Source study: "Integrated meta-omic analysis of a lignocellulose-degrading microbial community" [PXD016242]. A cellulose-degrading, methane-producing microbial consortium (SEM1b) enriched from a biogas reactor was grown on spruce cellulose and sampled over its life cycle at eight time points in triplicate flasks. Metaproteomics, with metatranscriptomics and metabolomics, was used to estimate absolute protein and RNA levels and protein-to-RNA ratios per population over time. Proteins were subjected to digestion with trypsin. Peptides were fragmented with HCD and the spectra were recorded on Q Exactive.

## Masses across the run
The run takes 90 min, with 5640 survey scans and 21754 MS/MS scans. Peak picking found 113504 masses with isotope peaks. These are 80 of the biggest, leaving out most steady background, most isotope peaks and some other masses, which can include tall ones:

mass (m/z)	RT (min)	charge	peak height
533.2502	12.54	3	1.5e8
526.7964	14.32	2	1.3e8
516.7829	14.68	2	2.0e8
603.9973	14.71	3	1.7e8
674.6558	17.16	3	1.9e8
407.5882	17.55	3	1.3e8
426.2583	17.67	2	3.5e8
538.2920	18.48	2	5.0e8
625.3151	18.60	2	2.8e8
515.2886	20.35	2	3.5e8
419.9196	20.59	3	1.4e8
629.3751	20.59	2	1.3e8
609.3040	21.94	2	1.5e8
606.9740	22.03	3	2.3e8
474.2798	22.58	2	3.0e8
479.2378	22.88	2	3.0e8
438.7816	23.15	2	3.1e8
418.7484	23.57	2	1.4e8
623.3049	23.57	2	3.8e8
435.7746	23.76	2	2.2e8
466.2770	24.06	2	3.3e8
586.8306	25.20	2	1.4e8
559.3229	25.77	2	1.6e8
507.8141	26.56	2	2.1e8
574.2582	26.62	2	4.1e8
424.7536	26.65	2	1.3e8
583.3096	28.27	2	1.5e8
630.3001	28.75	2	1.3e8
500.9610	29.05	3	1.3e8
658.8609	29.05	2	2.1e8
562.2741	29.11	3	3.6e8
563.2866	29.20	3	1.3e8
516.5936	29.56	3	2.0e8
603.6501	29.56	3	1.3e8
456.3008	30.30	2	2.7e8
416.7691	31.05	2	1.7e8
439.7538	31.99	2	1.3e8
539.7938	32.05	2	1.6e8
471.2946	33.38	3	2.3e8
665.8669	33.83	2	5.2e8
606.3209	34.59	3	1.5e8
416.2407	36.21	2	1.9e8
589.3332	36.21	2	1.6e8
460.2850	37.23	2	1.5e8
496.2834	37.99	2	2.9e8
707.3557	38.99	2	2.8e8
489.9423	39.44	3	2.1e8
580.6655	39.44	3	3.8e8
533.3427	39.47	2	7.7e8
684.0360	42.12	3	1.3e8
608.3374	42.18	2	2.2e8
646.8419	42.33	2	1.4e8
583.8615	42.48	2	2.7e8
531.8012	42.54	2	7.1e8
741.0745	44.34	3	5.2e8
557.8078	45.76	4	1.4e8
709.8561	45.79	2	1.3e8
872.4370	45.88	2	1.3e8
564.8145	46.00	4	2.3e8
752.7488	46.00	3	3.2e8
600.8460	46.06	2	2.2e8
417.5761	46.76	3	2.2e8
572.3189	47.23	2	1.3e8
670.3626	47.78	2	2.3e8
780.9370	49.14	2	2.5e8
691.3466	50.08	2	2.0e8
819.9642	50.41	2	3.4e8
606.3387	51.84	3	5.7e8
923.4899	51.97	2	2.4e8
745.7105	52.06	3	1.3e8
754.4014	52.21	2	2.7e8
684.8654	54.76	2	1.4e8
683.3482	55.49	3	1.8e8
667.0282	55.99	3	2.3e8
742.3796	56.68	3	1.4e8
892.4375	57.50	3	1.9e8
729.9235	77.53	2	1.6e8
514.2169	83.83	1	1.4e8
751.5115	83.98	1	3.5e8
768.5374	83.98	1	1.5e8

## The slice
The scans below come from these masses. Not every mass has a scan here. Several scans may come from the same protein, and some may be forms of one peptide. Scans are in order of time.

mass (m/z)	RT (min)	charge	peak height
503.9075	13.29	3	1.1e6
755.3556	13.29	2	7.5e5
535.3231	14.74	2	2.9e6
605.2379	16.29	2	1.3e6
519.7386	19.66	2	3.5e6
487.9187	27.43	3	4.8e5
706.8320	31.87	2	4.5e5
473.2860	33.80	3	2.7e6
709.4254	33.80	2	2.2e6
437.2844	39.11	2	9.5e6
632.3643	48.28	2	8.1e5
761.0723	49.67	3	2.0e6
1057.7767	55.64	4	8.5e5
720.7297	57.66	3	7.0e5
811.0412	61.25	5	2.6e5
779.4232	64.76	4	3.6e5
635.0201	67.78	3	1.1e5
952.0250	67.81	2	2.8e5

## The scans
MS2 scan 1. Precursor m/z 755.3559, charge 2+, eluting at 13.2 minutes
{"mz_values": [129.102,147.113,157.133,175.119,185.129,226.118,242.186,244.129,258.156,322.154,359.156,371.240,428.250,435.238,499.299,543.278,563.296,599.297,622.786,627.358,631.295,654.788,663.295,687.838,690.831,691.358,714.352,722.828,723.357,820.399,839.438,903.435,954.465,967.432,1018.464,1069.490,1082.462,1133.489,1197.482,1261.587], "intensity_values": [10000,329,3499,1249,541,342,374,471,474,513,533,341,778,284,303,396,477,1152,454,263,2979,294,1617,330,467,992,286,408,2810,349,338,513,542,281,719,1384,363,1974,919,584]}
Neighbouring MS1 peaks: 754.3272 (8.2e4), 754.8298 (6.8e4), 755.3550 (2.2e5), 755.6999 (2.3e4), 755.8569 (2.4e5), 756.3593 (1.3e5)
Ion assignments:
175.12 y1
322.15 y2
435.24 y3
563.30 y4
691.36 y5
820.40 y6
967.43 y7
1082.46 y8
1197.48 y9
663.30 y10^2+
185.13 b2
428.25 b4
543.28 b5
258.16 y2-CH4SO
371.24 y3-CH4SO
499.30 y4-CH4SO
627.36 y5-CH4SO
903.44 y7-CH4SO
1018.46 y8-CH4SO
1133.49 y9-CH4SO
1261.59 y10-CH4SO
631.30 y10-CH4SO^2+
654.79 y10-NH3^2+
157.13 a2
723.36 parent-CH4SO^2+
359.16 int KDD
Likeliest peptide: AIKDDM[Oxidation]EQQLM[Oxidation]R
Assignment confidence: 0.99
Source protein: Proline dipeptidase (pepQ, B5Y692, Coprothermobacter proteolyticus)

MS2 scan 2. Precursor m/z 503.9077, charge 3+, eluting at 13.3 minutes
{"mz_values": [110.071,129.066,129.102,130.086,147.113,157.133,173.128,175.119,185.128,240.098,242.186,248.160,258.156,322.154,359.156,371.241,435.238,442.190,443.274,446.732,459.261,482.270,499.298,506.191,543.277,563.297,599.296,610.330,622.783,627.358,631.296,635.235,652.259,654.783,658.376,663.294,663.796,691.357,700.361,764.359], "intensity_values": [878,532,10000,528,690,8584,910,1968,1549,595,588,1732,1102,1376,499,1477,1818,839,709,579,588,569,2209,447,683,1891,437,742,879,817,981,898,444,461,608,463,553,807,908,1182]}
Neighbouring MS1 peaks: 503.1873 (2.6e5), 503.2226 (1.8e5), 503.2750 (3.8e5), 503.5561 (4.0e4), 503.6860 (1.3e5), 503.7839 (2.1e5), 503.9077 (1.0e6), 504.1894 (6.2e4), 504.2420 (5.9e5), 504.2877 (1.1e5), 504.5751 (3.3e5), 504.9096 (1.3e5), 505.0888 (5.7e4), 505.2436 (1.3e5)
Same neutral mass as scan 1, at another charge and at about the same time. The peaks in common include that scan's b2, b5, y1, y2, y3, y4, y5 and y10^2+.
Ion assignments:
175.12 y1
322.15 y2
435.24 y3
563.30 y4
691.36 y5
663.29 y10^2+
185.13 b2
543.28 b5
258.16 y2-CH4SO
371.24 y3-CH4SO
499.30 y4-CH4SO
627.36 y5-CH4SO
631.30 y10-CH4SO^2+
654.78 y10-NH3^2+
157.13 a2
359.16 int KDD
506.19 int KDDM[Oxidation]
663.80 y10^2+ isotope
Likeliest peptide: AIKDDM[Oxidation]EQQLM[Oxidation]R
Assignment confidence: 0.99
Source protein: Proline dipeptidase (pepQ, B5Y692, Coprothermobacter proteolyticus)

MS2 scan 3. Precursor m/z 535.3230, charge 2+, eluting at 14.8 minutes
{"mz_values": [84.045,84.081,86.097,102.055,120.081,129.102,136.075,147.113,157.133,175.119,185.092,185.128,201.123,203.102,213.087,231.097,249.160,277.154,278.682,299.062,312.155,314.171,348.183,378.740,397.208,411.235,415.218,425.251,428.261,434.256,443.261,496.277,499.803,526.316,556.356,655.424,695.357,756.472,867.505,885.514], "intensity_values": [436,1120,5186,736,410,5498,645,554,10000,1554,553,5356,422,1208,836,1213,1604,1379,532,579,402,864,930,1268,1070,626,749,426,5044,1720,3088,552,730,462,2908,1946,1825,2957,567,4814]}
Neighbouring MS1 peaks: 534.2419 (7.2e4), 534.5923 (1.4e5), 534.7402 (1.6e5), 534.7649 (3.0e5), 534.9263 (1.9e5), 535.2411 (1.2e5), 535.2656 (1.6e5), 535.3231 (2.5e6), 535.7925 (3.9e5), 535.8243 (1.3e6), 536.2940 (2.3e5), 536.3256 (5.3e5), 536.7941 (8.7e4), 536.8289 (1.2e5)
Ion assignments:
175.12 y1
428.26 y4
556.36 y5
278.68 y5^2+
655.42 y6
756.47 y7
378.74 y7^2+
885.51 y8
443.26 y8^2+
499.80 y9^2+
185.13 b2
314.17 b3
415.22 b4
411.24 y4-NH3
867.51 y8-H2O
434.26 y8-H2O^2+
397.21 b4-H2O
496.28 b5-H2O
157.13 a2
526.32 parent-H2O^2+
201.12 int TV
203.10 int ET-CO
213.09 int ET-H2O
231.10 int ET
84.05 E-H2O immonium
84.08 K-NH3 immonium
86.10 L/I immonium
102.06 E immonium
Likeliest peptide: AIETVKPGVR
Assignment confidence: 0.99
Source protein: Proline dipeptidase (pepQ, B5Y692, Coprothermobacter proteolyticus)

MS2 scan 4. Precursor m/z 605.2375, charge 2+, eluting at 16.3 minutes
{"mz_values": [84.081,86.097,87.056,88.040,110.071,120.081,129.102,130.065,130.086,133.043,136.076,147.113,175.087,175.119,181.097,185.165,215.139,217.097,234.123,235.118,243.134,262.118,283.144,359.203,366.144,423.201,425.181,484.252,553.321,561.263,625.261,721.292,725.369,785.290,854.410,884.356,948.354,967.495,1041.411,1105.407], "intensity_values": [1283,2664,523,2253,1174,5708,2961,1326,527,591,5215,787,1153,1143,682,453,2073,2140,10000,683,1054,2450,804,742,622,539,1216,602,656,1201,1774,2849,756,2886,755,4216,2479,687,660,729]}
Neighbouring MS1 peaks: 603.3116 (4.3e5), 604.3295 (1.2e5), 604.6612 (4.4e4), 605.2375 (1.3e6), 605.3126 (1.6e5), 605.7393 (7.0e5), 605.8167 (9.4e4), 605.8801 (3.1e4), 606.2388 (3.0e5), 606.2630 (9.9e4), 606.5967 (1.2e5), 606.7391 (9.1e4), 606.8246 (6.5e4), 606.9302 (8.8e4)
Ion assignments:
175.12 y1
423.20 y3
625.26 y5
785.29 y6
948.35 y7
262.12 b2
425.18 b3
359.20 y3-CH4SO
561.26 y5-CH4SO
721.29 y6-CH4SO
884.36 y7-CH4SO
87.06 a1
234.12 a2
88.04 D immonium
120.08 F immonium
133.04 C(cam) immonium
136.08 Y immonium
Likeliest peptide: NFYC[Carbamidomethyl]SDM[Oxidation]TR
Assignment confidence: 0.99
Source protein: Proline dipeptidase (pepQ, B5Y692, Coprothermobacter proteolyticus)

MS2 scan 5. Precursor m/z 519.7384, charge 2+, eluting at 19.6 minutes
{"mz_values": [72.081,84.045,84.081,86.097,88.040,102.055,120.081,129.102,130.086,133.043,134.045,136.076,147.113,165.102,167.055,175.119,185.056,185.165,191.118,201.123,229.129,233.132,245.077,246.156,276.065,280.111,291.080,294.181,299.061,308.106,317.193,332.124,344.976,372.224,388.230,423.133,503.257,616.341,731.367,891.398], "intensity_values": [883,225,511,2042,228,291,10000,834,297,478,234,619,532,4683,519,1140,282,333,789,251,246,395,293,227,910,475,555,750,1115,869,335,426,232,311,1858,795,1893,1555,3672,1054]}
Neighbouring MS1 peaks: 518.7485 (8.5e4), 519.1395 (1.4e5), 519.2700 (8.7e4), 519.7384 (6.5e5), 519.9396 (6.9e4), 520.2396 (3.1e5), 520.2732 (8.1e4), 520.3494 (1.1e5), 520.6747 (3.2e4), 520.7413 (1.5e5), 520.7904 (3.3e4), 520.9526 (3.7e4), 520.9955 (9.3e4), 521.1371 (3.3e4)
Ion assignments:
175.12 y1
246.16 y2
317.19 y3
388.23 y4
503.26 y5
616.34 y6
731.37 y7
891.40 y8
308.11 b2
423.13 b3
229.13 y2-NH3
280.11 a2
276.07 int C[Carbamidomethyl]D
86.10 L/I immonium
88.04 D immonium
120.08 F immonium
133.04 C(cam) immonium
Likeliest peptide: FC[Carbamidomethyl]DIDAAAR
Assignment confidence: 0.99
Source protein: Proline dipeptidase (pepQ, B5Y692, Coprothermobacter proteolyticus)

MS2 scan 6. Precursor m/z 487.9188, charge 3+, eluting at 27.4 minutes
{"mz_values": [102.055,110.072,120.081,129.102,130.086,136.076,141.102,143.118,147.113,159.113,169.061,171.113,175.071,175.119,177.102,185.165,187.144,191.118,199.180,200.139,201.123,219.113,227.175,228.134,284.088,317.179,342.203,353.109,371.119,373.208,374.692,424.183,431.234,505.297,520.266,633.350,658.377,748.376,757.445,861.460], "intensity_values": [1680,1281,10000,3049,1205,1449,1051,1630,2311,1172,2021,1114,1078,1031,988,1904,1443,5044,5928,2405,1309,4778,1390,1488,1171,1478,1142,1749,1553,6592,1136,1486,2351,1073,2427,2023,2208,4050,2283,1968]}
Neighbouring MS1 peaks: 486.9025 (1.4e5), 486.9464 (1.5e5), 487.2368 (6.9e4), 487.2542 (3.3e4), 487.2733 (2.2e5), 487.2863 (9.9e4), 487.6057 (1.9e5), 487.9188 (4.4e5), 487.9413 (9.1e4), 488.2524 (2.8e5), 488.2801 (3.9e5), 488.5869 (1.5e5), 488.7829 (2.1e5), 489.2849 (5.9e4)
Ion assignments:
147.11 y1
520.27 y4
633.35 y5
317.18 y5^2+
748.38 y6
374.69 y6^2+
861.46 y7
431.23 y7^2+
129.10 y1-H2O
130.09 y1-NH3
169.06 b2-H2O
284.09 b3-H2O
371.12 b4-H2O
102.06 a1
342.20 int IID
Likeliest peptide: EGDSVIIDIGC[Carbamidomethyl]RK
Assignment confidence: 0.90
Source protein: Proline dipeptidase (pepQ, B5Y692, Coprothermobacter proteolyticus)

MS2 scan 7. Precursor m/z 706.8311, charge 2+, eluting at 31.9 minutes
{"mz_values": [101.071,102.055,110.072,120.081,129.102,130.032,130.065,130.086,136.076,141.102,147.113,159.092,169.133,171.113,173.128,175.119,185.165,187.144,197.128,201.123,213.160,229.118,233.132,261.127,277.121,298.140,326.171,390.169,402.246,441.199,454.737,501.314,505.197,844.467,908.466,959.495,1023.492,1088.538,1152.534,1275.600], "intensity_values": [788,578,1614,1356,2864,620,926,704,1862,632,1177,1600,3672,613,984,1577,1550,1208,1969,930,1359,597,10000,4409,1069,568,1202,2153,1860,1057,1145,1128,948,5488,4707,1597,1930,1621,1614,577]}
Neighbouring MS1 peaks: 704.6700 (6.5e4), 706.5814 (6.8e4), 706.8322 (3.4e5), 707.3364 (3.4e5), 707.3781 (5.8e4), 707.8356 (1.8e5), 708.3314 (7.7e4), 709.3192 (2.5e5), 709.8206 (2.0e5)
Ion assignments:
175.12 y1
402.25 y4
501.31 y5
908.47 y8
454.74 y8^2+
1023.49 y9
1152.53 y10
261.13 b2
390.17 b3
505.20 b4
844.47 y8-CH4SO
959.50 y9-CH4SO
1088.54 y10-CH4SO
197.13 b2-CH4SO
326.17 b3-CH4SO
441.20 b4-CH4SO
233.13 a2
171.11 int GL
102.06 E immonium
136.08 Y immonium
Likeliest peptide: M[Oxidation]LEDPYM[Oxidation]VGGLR
Assignment confidence: 0.99
Source protein: DUF2974 domain-containing protein (Cthe_0002, A3DBB5, Acetivibrio thermocellus)

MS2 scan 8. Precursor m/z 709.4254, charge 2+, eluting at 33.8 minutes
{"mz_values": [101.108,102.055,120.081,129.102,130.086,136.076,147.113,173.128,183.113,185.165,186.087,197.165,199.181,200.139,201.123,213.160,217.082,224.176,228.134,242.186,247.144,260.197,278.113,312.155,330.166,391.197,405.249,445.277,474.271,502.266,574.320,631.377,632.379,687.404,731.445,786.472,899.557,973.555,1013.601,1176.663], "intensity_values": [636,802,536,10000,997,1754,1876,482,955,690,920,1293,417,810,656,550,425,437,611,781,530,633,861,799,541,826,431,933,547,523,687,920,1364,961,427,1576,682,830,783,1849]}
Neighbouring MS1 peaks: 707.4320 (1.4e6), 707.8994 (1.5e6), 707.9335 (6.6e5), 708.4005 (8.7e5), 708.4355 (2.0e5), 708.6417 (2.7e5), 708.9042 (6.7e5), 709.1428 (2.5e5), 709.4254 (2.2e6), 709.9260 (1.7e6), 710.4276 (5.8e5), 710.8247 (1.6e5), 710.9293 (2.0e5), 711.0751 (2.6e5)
Ion assignments:
147.11 y1
260.20 y2
445.28 y4
574.32 y5
687.40 y6
786.47 y7
899.56 y8
1013.60 y9
1176.66 y10
242.19 b2
405.25 b3
632.38 b5
731.45 b6
129.10 y1-H2O
130.09 y1-NH3
224.18 b2-H2O
502.27 b4-NH3
101.11 a1
185.17 int IV-CO
186.09 int AN
200.14 int NI-CO
213.16 int IV
228.13 int NI
278.11 int YN
391.20 int IYN
102.06 E immonium
136.08 Y immonium
Likeliest peptide: KIYNIVLEANLK
Assignment confidence: 0.99
Source protein: Proline dipeptidase (pepQ, B5Y692, Coprothermobacter proteolyticus)

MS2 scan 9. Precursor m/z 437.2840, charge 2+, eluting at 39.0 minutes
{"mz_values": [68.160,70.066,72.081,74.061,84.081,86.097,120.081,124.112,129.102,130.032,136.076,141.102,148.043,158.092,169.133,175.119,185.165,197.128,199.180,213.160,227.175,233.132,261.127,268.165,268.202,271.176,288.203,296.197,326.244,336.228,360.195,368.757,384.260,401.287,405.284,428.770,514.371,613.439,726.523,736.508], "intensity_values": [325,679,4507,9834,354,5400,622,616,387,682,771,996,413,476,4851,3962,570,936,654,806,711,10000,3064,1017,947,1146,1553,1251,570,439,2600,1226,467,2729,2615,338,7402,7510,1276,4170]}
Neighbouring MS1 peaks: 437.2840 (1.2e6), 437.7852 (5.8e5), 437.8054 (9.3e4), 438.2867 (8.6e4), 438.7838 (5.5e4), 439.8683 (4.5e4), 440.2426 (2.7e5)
Ion assignments:
175.12 y1
288.20 y2
401.29 y3
514.37 y4
613.44 y5
726.52 y6
261.13 b2
360.20 b3
158.09 y1-NH3
271.18 y2-NH3
384.26 y3-NH3
197.13 b2-CH4SO
296.20 b3-CH4SO
233.13 a2
405.28 parent-CH4SO^2+
428.77 parent-NH3^2+
185.17 int LV-CO
199.18 int LL-CO
213.16 int LV
227.18 int LL
326.24 int LVL
72.08 V immonium
86.10 L/I immonium
Likeliest peptide: M[Oxidation]LVLLIR
Assignment confidence: 0.99
Source protein: Proline dipeptidase (pepQ, B5Y692, Coprothermobacter proteolyticus)

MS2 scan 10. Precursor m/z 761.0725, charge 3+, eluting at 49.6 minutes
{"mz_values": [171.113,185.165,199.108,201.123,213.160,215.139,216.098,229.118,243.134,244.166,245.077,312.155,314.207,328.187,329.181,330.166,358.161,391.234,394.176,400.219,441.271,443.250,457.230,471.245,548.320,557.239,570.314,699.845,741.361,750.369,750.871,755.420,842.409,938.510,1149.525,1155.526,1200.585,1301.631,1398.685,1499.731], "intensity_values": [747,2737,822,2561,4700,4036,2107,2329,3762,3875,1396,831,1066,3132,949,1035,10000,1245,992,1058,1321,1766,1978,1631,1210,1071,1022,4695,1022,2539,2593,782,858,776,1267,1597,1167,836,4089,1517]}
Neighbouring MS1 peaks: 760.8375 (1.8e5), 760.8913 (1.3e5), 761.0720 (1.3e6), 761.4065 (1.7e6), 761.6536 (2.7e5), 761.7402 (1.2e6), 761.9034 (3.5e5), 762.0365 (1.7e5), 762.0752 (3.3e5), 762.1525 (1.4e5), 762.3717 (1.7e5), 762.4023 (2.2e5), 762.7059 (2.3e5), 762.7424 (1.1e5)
Ion assignments:
244.17 y2
391.23 y3
755.42 y6
1200.59 y10
1301.63 y11
1398.69 y12
699.85 y12^2+
1499.73 y13
750.37 y13^2+
243.13 b2
358.16 b3
471.25 b4
570.31 b5
741.36 y13-H2O^2+
215.14 a2
330.17 a3
443.25 a4
171.11 int TP-CO
185.17 int LV-CO
199.11 int TP
201.12 int VT
213.16 int LV
229.12 int DL
245.08 int ED
314.21 int LVT
328.19 int DLV
441.27 int DLVL
457.23 int EDLV
750.87 y13^2+ isotope
Likeliest peptide: IEDLVLVTPTGC[Carbamidomethyl]EVLNHFPK
Assignment confidence: 0.99
Source protein: Proline dipeptidase (pepQ, B5Y692, Coprothermobacter proteolyticus)

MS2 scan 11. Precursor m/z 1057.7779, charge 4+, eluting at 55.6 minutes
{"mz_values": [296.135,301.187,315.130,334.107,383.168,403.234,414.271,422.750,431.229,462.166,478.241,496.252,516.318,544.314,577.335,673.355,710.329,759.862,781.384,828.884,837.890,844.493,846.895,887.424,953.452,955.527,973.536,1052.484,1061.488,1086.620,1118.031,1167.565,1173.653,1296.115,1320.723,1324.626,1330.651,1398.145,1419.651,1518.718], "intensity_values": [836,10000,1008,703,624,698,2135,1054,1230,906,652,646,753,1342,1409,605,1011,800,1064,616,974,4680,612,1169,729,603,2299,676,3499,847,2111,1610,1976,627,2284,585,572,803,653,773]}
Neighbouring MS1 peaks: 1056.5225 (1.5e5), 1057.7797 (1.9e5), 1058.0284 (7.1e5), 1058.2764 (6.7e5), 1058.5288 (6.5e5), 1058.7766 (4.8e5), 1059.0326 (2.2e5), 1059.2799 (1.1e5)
Ion assignments:
301.19 y3
414.27 y4
577.34 y5
844.49 y8
422.75 y8^2+
973.54 y9
1086.62 y10
1173.65 y11
1320.72 y12
296.14 b3
383.17 b4
496.25 b5
781.38 b8
1419.65 b14
710.33 b14^2+
1518.72 b15
759.86 b15^2+
846.90 b17^2+
953.45 b19^2+
1061.49 b21^2+
1118.03 b22^2+
1167.57 b23^2+
1296.12 b25^2+
1324.63 b26^2+
1398.15 b27^2+
955.53 y9-H2O
478.24 b5-H2O
837.89 b17-H2O^2+
887.42 b18-H2O^2+
1052.48 b21-H2O^2+
315.13 int QEG
334.11 int EGM[Oxidation]
431.23 int PGIY
462.17 int QEGM[Oxidation]
544.31 int PGIYL
Likeliest peptide: TGHSIGLDVHETGDVSSVNTDIVQEGM[Oxidation]IFSIEPGIYLPGK
Assignment confidence: 0.99
Source protein: Proline dipeptidase (pepQ, B5Y692, Coprothermobacter proteolyticus)

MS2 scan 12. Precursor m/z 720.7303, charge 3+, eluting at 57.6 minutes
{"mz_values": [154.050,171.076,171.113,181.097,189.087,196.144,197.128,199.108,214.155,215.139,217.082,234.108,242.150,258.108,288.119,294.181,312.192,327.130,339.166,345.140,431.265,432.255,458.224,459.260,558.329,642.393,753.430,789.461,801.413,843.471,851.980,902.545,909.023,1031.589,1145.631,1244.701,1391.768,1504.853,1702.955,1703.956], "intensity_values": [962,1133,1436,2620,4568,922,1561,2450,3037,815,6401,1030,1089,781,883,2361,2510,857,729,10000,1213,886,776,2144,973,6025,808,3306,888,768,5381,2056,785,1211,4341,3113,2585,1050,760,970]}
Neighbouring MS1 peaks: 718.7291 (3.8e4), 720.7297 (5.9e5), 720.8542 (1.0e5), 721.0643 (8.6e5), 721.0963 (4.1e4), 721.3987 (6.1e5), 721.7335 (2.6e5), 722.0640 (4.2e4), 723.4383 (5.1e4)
Ion assignments:
432.26 y3
642.39 y5
789.46 y6
902.55 y7
1031.59 y8
1145.63 y9
1244.70 y10
1391.77 y11
1504.85 y12
1702.96 y14
851.98 y14^2+
217.08 b2
345.14 b3
458.22 b4
843.47 y14-NH3^2+
327.13 b3-H2O
189.09 a2
171.11 int PT-CO
181.10 int PT-H2O
197.13 int TL-H2O
199.11 int PT
214.16 int QI-CO
215.14 int TL
242.15 int QI
258.11 int EQ
294.18 int IPT-H2O
312.19 int IPT
459.26 int PTLF
558.33 int PTLFV
1703.96 y14 isotope
Likeliest peptide: SEQIPTLFVNELFPIREK
Assignment confidence: 0.99
Source protein: Proline dipeptidase (pepQ, B5Y692, Coprothermobacter proteolyticus)

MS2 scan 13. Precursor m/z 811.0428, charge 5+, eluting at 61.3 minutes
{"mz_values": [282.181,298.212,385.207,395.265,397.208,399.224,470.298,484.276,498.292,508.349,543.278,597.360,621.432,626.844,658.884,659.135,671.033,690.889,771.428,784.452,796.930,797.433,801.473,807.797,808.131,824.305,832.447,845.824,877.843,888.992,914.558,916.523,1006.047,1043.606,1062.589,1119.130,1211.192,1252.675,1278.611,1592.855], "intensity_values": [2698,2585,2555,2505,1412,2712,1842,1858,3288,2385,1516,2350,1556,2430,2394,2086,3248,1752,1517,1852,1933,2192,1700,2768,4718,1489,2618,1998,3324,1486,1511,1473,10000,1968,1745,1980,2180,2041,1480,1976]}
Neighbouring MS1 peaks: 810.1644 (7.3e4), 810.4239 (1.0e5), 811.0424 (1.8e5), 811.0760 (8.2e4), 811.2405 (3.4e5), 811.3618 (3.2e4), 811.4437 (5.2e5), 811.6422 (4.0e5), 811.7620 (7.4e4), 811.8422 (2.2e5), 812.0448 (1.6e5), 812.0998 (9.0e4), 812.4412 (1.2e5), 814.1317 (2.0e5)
Ion assignments:
771.43 y6
1252.68 y11
626.84 y11^2+
690.89 y12^2+
1592.86 y14
796.93 y14^2+
832.45 y15^2+
888.99 y16^2+
1006.05 y18^2+
671.03 y18^3+
1062.59 y19^2+
1119.13 y20^2+
1211.19 y22^2+
807.80 y22^3+
877.84 y24^3+
399.22 b4
498.29 b5
597.36 b6
470.30 a5
282.18 int PIA
298.21 int IAL
385.21 int GLDV
395.27 int PIAL
397.21 int DPIA
508.35 int PIALL
621.43 int PIALLL
797.43 y14^2+ isotope
808.13 y22^3+ isotope
Likeliest peptide: LGLDVVTYNDSQDPIALLLPHIAPDKPLGVDKNWPAR
Assignment confidence: 0.90
Source protein: Proline dipeptidase (pepQ, B5Y692, Coprothermobacter proteolyticus)

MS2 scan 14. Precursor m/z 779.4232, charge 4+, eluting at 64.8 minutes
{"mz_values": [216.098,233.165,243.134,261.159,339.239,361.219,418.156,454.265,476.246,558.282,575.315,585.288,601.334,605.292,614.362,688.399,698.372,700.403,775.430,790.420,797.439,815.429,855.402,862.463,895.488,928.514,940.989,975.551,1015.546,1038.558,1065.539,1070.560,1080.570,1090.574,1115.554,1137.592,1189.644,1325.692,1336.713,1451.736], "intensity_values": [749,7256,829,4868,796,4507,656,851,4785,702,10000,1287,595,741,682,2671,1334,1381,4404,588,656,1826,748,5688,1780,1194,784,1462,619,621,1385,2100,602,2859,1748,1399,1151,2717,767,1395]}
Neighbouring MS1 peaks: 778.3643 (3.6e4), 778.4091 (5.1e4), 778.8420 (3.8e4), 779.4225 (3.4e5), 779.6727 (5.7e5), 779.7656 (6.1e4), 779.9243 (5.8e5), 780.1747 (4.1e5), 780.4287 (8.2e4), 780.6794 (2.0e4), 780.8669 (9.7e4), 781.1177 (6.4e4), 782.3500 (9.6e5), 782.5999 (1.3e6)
Ion assignments:
361.22 y3
476.25 y4
575.32 y5
688.40 y6
775.43 y7
862.46 y8
975.55 y9
1090.57 y10
1189.64 y11
1336.71 y12
1451.74 y13
790.42 y14^2+
895.49 y16^2+
261.16 b2
1115.55 b9
558.28 b9^2+
1325.69 b11
1070.56 b18^2+
233.17 a2
216.10 int QS
243.13 int IE
339.24 int PIK
454.27 int PIKD
601.33 int PIKDF
700.40 int PIKDFV
Likeliest peptide: FLIELM[Oxidation]HQSPIPIKDFVDISSIVDSVR
Assignment confidence: 0.99
Source protein: Proline dipeptidase (pepQ, B5Y692, Coprothermobacter proteolyticus)

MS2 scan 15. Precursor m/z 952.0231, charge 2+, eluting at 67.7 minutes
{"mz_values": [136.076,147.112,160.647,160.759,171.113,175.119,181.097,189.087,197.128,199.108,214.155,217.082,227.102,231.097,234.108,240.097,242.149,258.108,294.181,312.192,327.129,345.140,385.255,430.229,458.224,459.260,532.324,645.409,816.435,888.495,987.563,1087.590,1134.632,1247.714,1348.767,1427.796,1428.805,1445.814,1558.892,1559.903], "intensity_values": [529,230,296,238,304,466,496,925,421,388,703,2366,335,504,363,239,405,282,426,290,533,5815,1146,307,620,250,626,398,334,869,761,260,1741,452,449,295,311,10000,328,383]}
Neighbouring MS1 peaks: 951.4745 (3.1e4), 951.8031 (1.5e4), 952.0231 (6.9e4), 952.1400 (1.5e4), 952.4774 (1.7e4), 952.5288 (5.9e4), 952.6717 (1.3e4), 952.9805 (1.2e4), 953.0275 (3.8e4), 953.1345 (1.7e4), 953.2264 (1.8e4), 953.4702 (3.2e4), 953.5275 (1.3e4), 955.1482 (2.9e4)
Against scan 12, the neutral mass is about 257.14 Da lighter. The peaks in common include scan 12's b2, b3 and b4. Moved by the same mass: scan 12's y3 to 175.12 (y1 here), y5 to 385.26 (y3 here), y6 to 532.32 (y4 here), y7 to 645.41 (y5 here), y9 to 888.50 (y7 here).
Ion assignments:
175.12 y1
385.26 y3
532.32 y4
645.41 y5
888.50 y7
987.56 y8
1134.63 y9
1247.71 y10
1348.77 y11
1445.81 y12
1558.89 y13
217.08 b2
345.14 b3
458.22 b4
1427.80 y12-H2O
327.13 b3-H2O
189.09 a2
430.23 a4
171.11 int PT-CO
181.10 int PT-H2O
199.11 int PT
214.16 int QI-CO
240.10 int EQ-H2O
242.15 int QI
258.11 int EQ
294.18 int IPT-H2O
312.19 int IPT
459.26 int PTLF
1428.81 y12-H2O isotope
1559.90 y13 isotope
Likeliest peptide: SEQIPTLFVNELFPIR
Assignment confidence: 0.99
Source protein: Proline dipeptidase (pepQ, B5Y692, Coprothermobacter proteolyticus)

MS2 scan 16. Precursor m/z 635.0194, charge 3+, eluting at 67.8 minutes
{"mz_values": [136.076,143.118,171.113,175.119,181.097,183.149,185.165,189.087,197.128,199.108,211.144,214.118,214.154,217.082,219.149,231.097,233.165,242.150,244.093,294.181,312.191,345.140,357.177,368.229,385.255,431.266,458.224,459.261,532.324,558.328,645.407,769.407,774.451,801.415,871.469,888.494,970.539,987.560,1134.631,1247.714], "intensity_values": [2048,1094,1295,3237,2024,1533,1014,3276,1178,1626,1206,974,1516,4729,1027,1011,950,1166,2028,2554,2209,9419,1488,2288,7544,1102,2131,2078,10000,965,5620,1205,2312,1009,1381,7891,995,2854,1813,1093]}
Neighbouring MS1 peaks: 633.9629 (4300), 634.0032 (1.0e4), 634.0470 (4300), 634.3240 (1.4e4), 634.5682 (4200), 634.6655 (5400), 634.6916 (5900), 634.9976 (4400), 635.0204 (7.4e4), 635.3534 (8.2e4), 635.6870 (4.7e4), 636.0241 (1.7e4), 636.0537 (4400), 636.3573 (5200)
Same neutral mass as scan 15, at another charge and at about the same time. The peaks in common include that scan's y1, y3, y4, y5, y7, y8, y9 and y10.
Ion assignments:
175.12 y1
385.26 y3
532.32 y4
645.41 y5
774.45 y6
888.49 y7
987.56 y8
1134.63 y9
1247.71 y10
217.08 b2
345.14 b3
458.22 b4
769.41 b7
368.23 y3-NH3
871.47 y7-NH3
970.54 y8-NH3
189.09 a2
171.11 int PT-CO
181.10 int PT-H2O
183.15 int IP-CO
199.11 int PT
211.14 int IP
214.12 int VN
214.15 int QI-CO
242.15 int QI
244.09 int NE
294.18 int IPT-H2O
312.19 int IPT
357.18 int NEL
459.26 int PTLF
558.33 int PTLFV
Likeliest peptide: SEQIPTLFVNELFPIR
Assignment confidence: 0.99
Source protein: Proline dipeptidase (pepQ, B5Y692, Coprothermobacter proteolyticus)

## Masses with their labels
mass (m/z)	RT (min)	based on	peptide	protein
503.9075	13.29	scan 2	AIKDDM[Oxidation]EQQLM[Oxidation]R	pepQ
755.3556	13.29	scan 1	AIKDDM[Oxidation]EQQLM[Oxidation]R	pepQ
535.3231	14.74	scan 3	AIETVKPGVR	pepQ
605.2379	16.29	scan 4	NFYC[Carbamidomethyl]SDM[Oxidation]TR	pepQ
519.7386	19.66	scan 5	FC[Carbamidomethyl]DIDAAAR	pepQ
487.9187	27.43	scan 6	EGDSVIIDIGC[Carbamidomethyl]RK	pepQ
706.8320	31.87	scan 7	M[Oxidation]LEDPYM[Oxidation]VGGLR	DUF2974 domain-containing protein (A3DBB5)
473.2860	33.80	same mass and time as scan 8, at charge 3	KIYNIVLEANLK	pepQ
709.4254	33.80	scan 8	KIYNIVLEANLK	pepQ
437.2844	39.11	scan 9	M[Oxidation]LVLLIR	pepQ
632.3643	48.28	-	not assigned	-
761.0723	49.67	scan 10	IEDLVLVTPTGC[Carbamidomethyl]EVLNHFPK	pepQ
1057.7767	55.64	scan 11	TGHSIGLDVHETGDVSSVNTDIVQEGM[Oxidation]IFSIEPGIYLPGK	pepQ
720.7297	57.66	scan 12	SEQIPTLFVNELFPIREK	pepQ
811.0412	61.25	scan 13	LGLDVVTYNDSQDPIALLLPHIAPDKPLGVDKNWPAR	pepQ
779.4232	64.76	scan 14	FLIELM[Oxidation]HQSPIPIKDFVDISSIVDSVR	pepQ
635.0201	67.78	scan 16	SEQIPTLFVNELFPIR	pepQ
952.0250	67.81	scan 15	SEQIPTLFVNELFPIR	pepQ

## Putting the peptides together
- Scans 1, 2, 3, 4, 5, 6, 8, 9, 10, 11, 12, 13, 14, 15 and 16: 13 peptides of Proline dipeptidase (pepQ, B5Y692, Coprothermobacter proteolyticus). These scans cover residues 43-143, 212-233, 246-276, 292-331 and 336-355 of its 361 residues.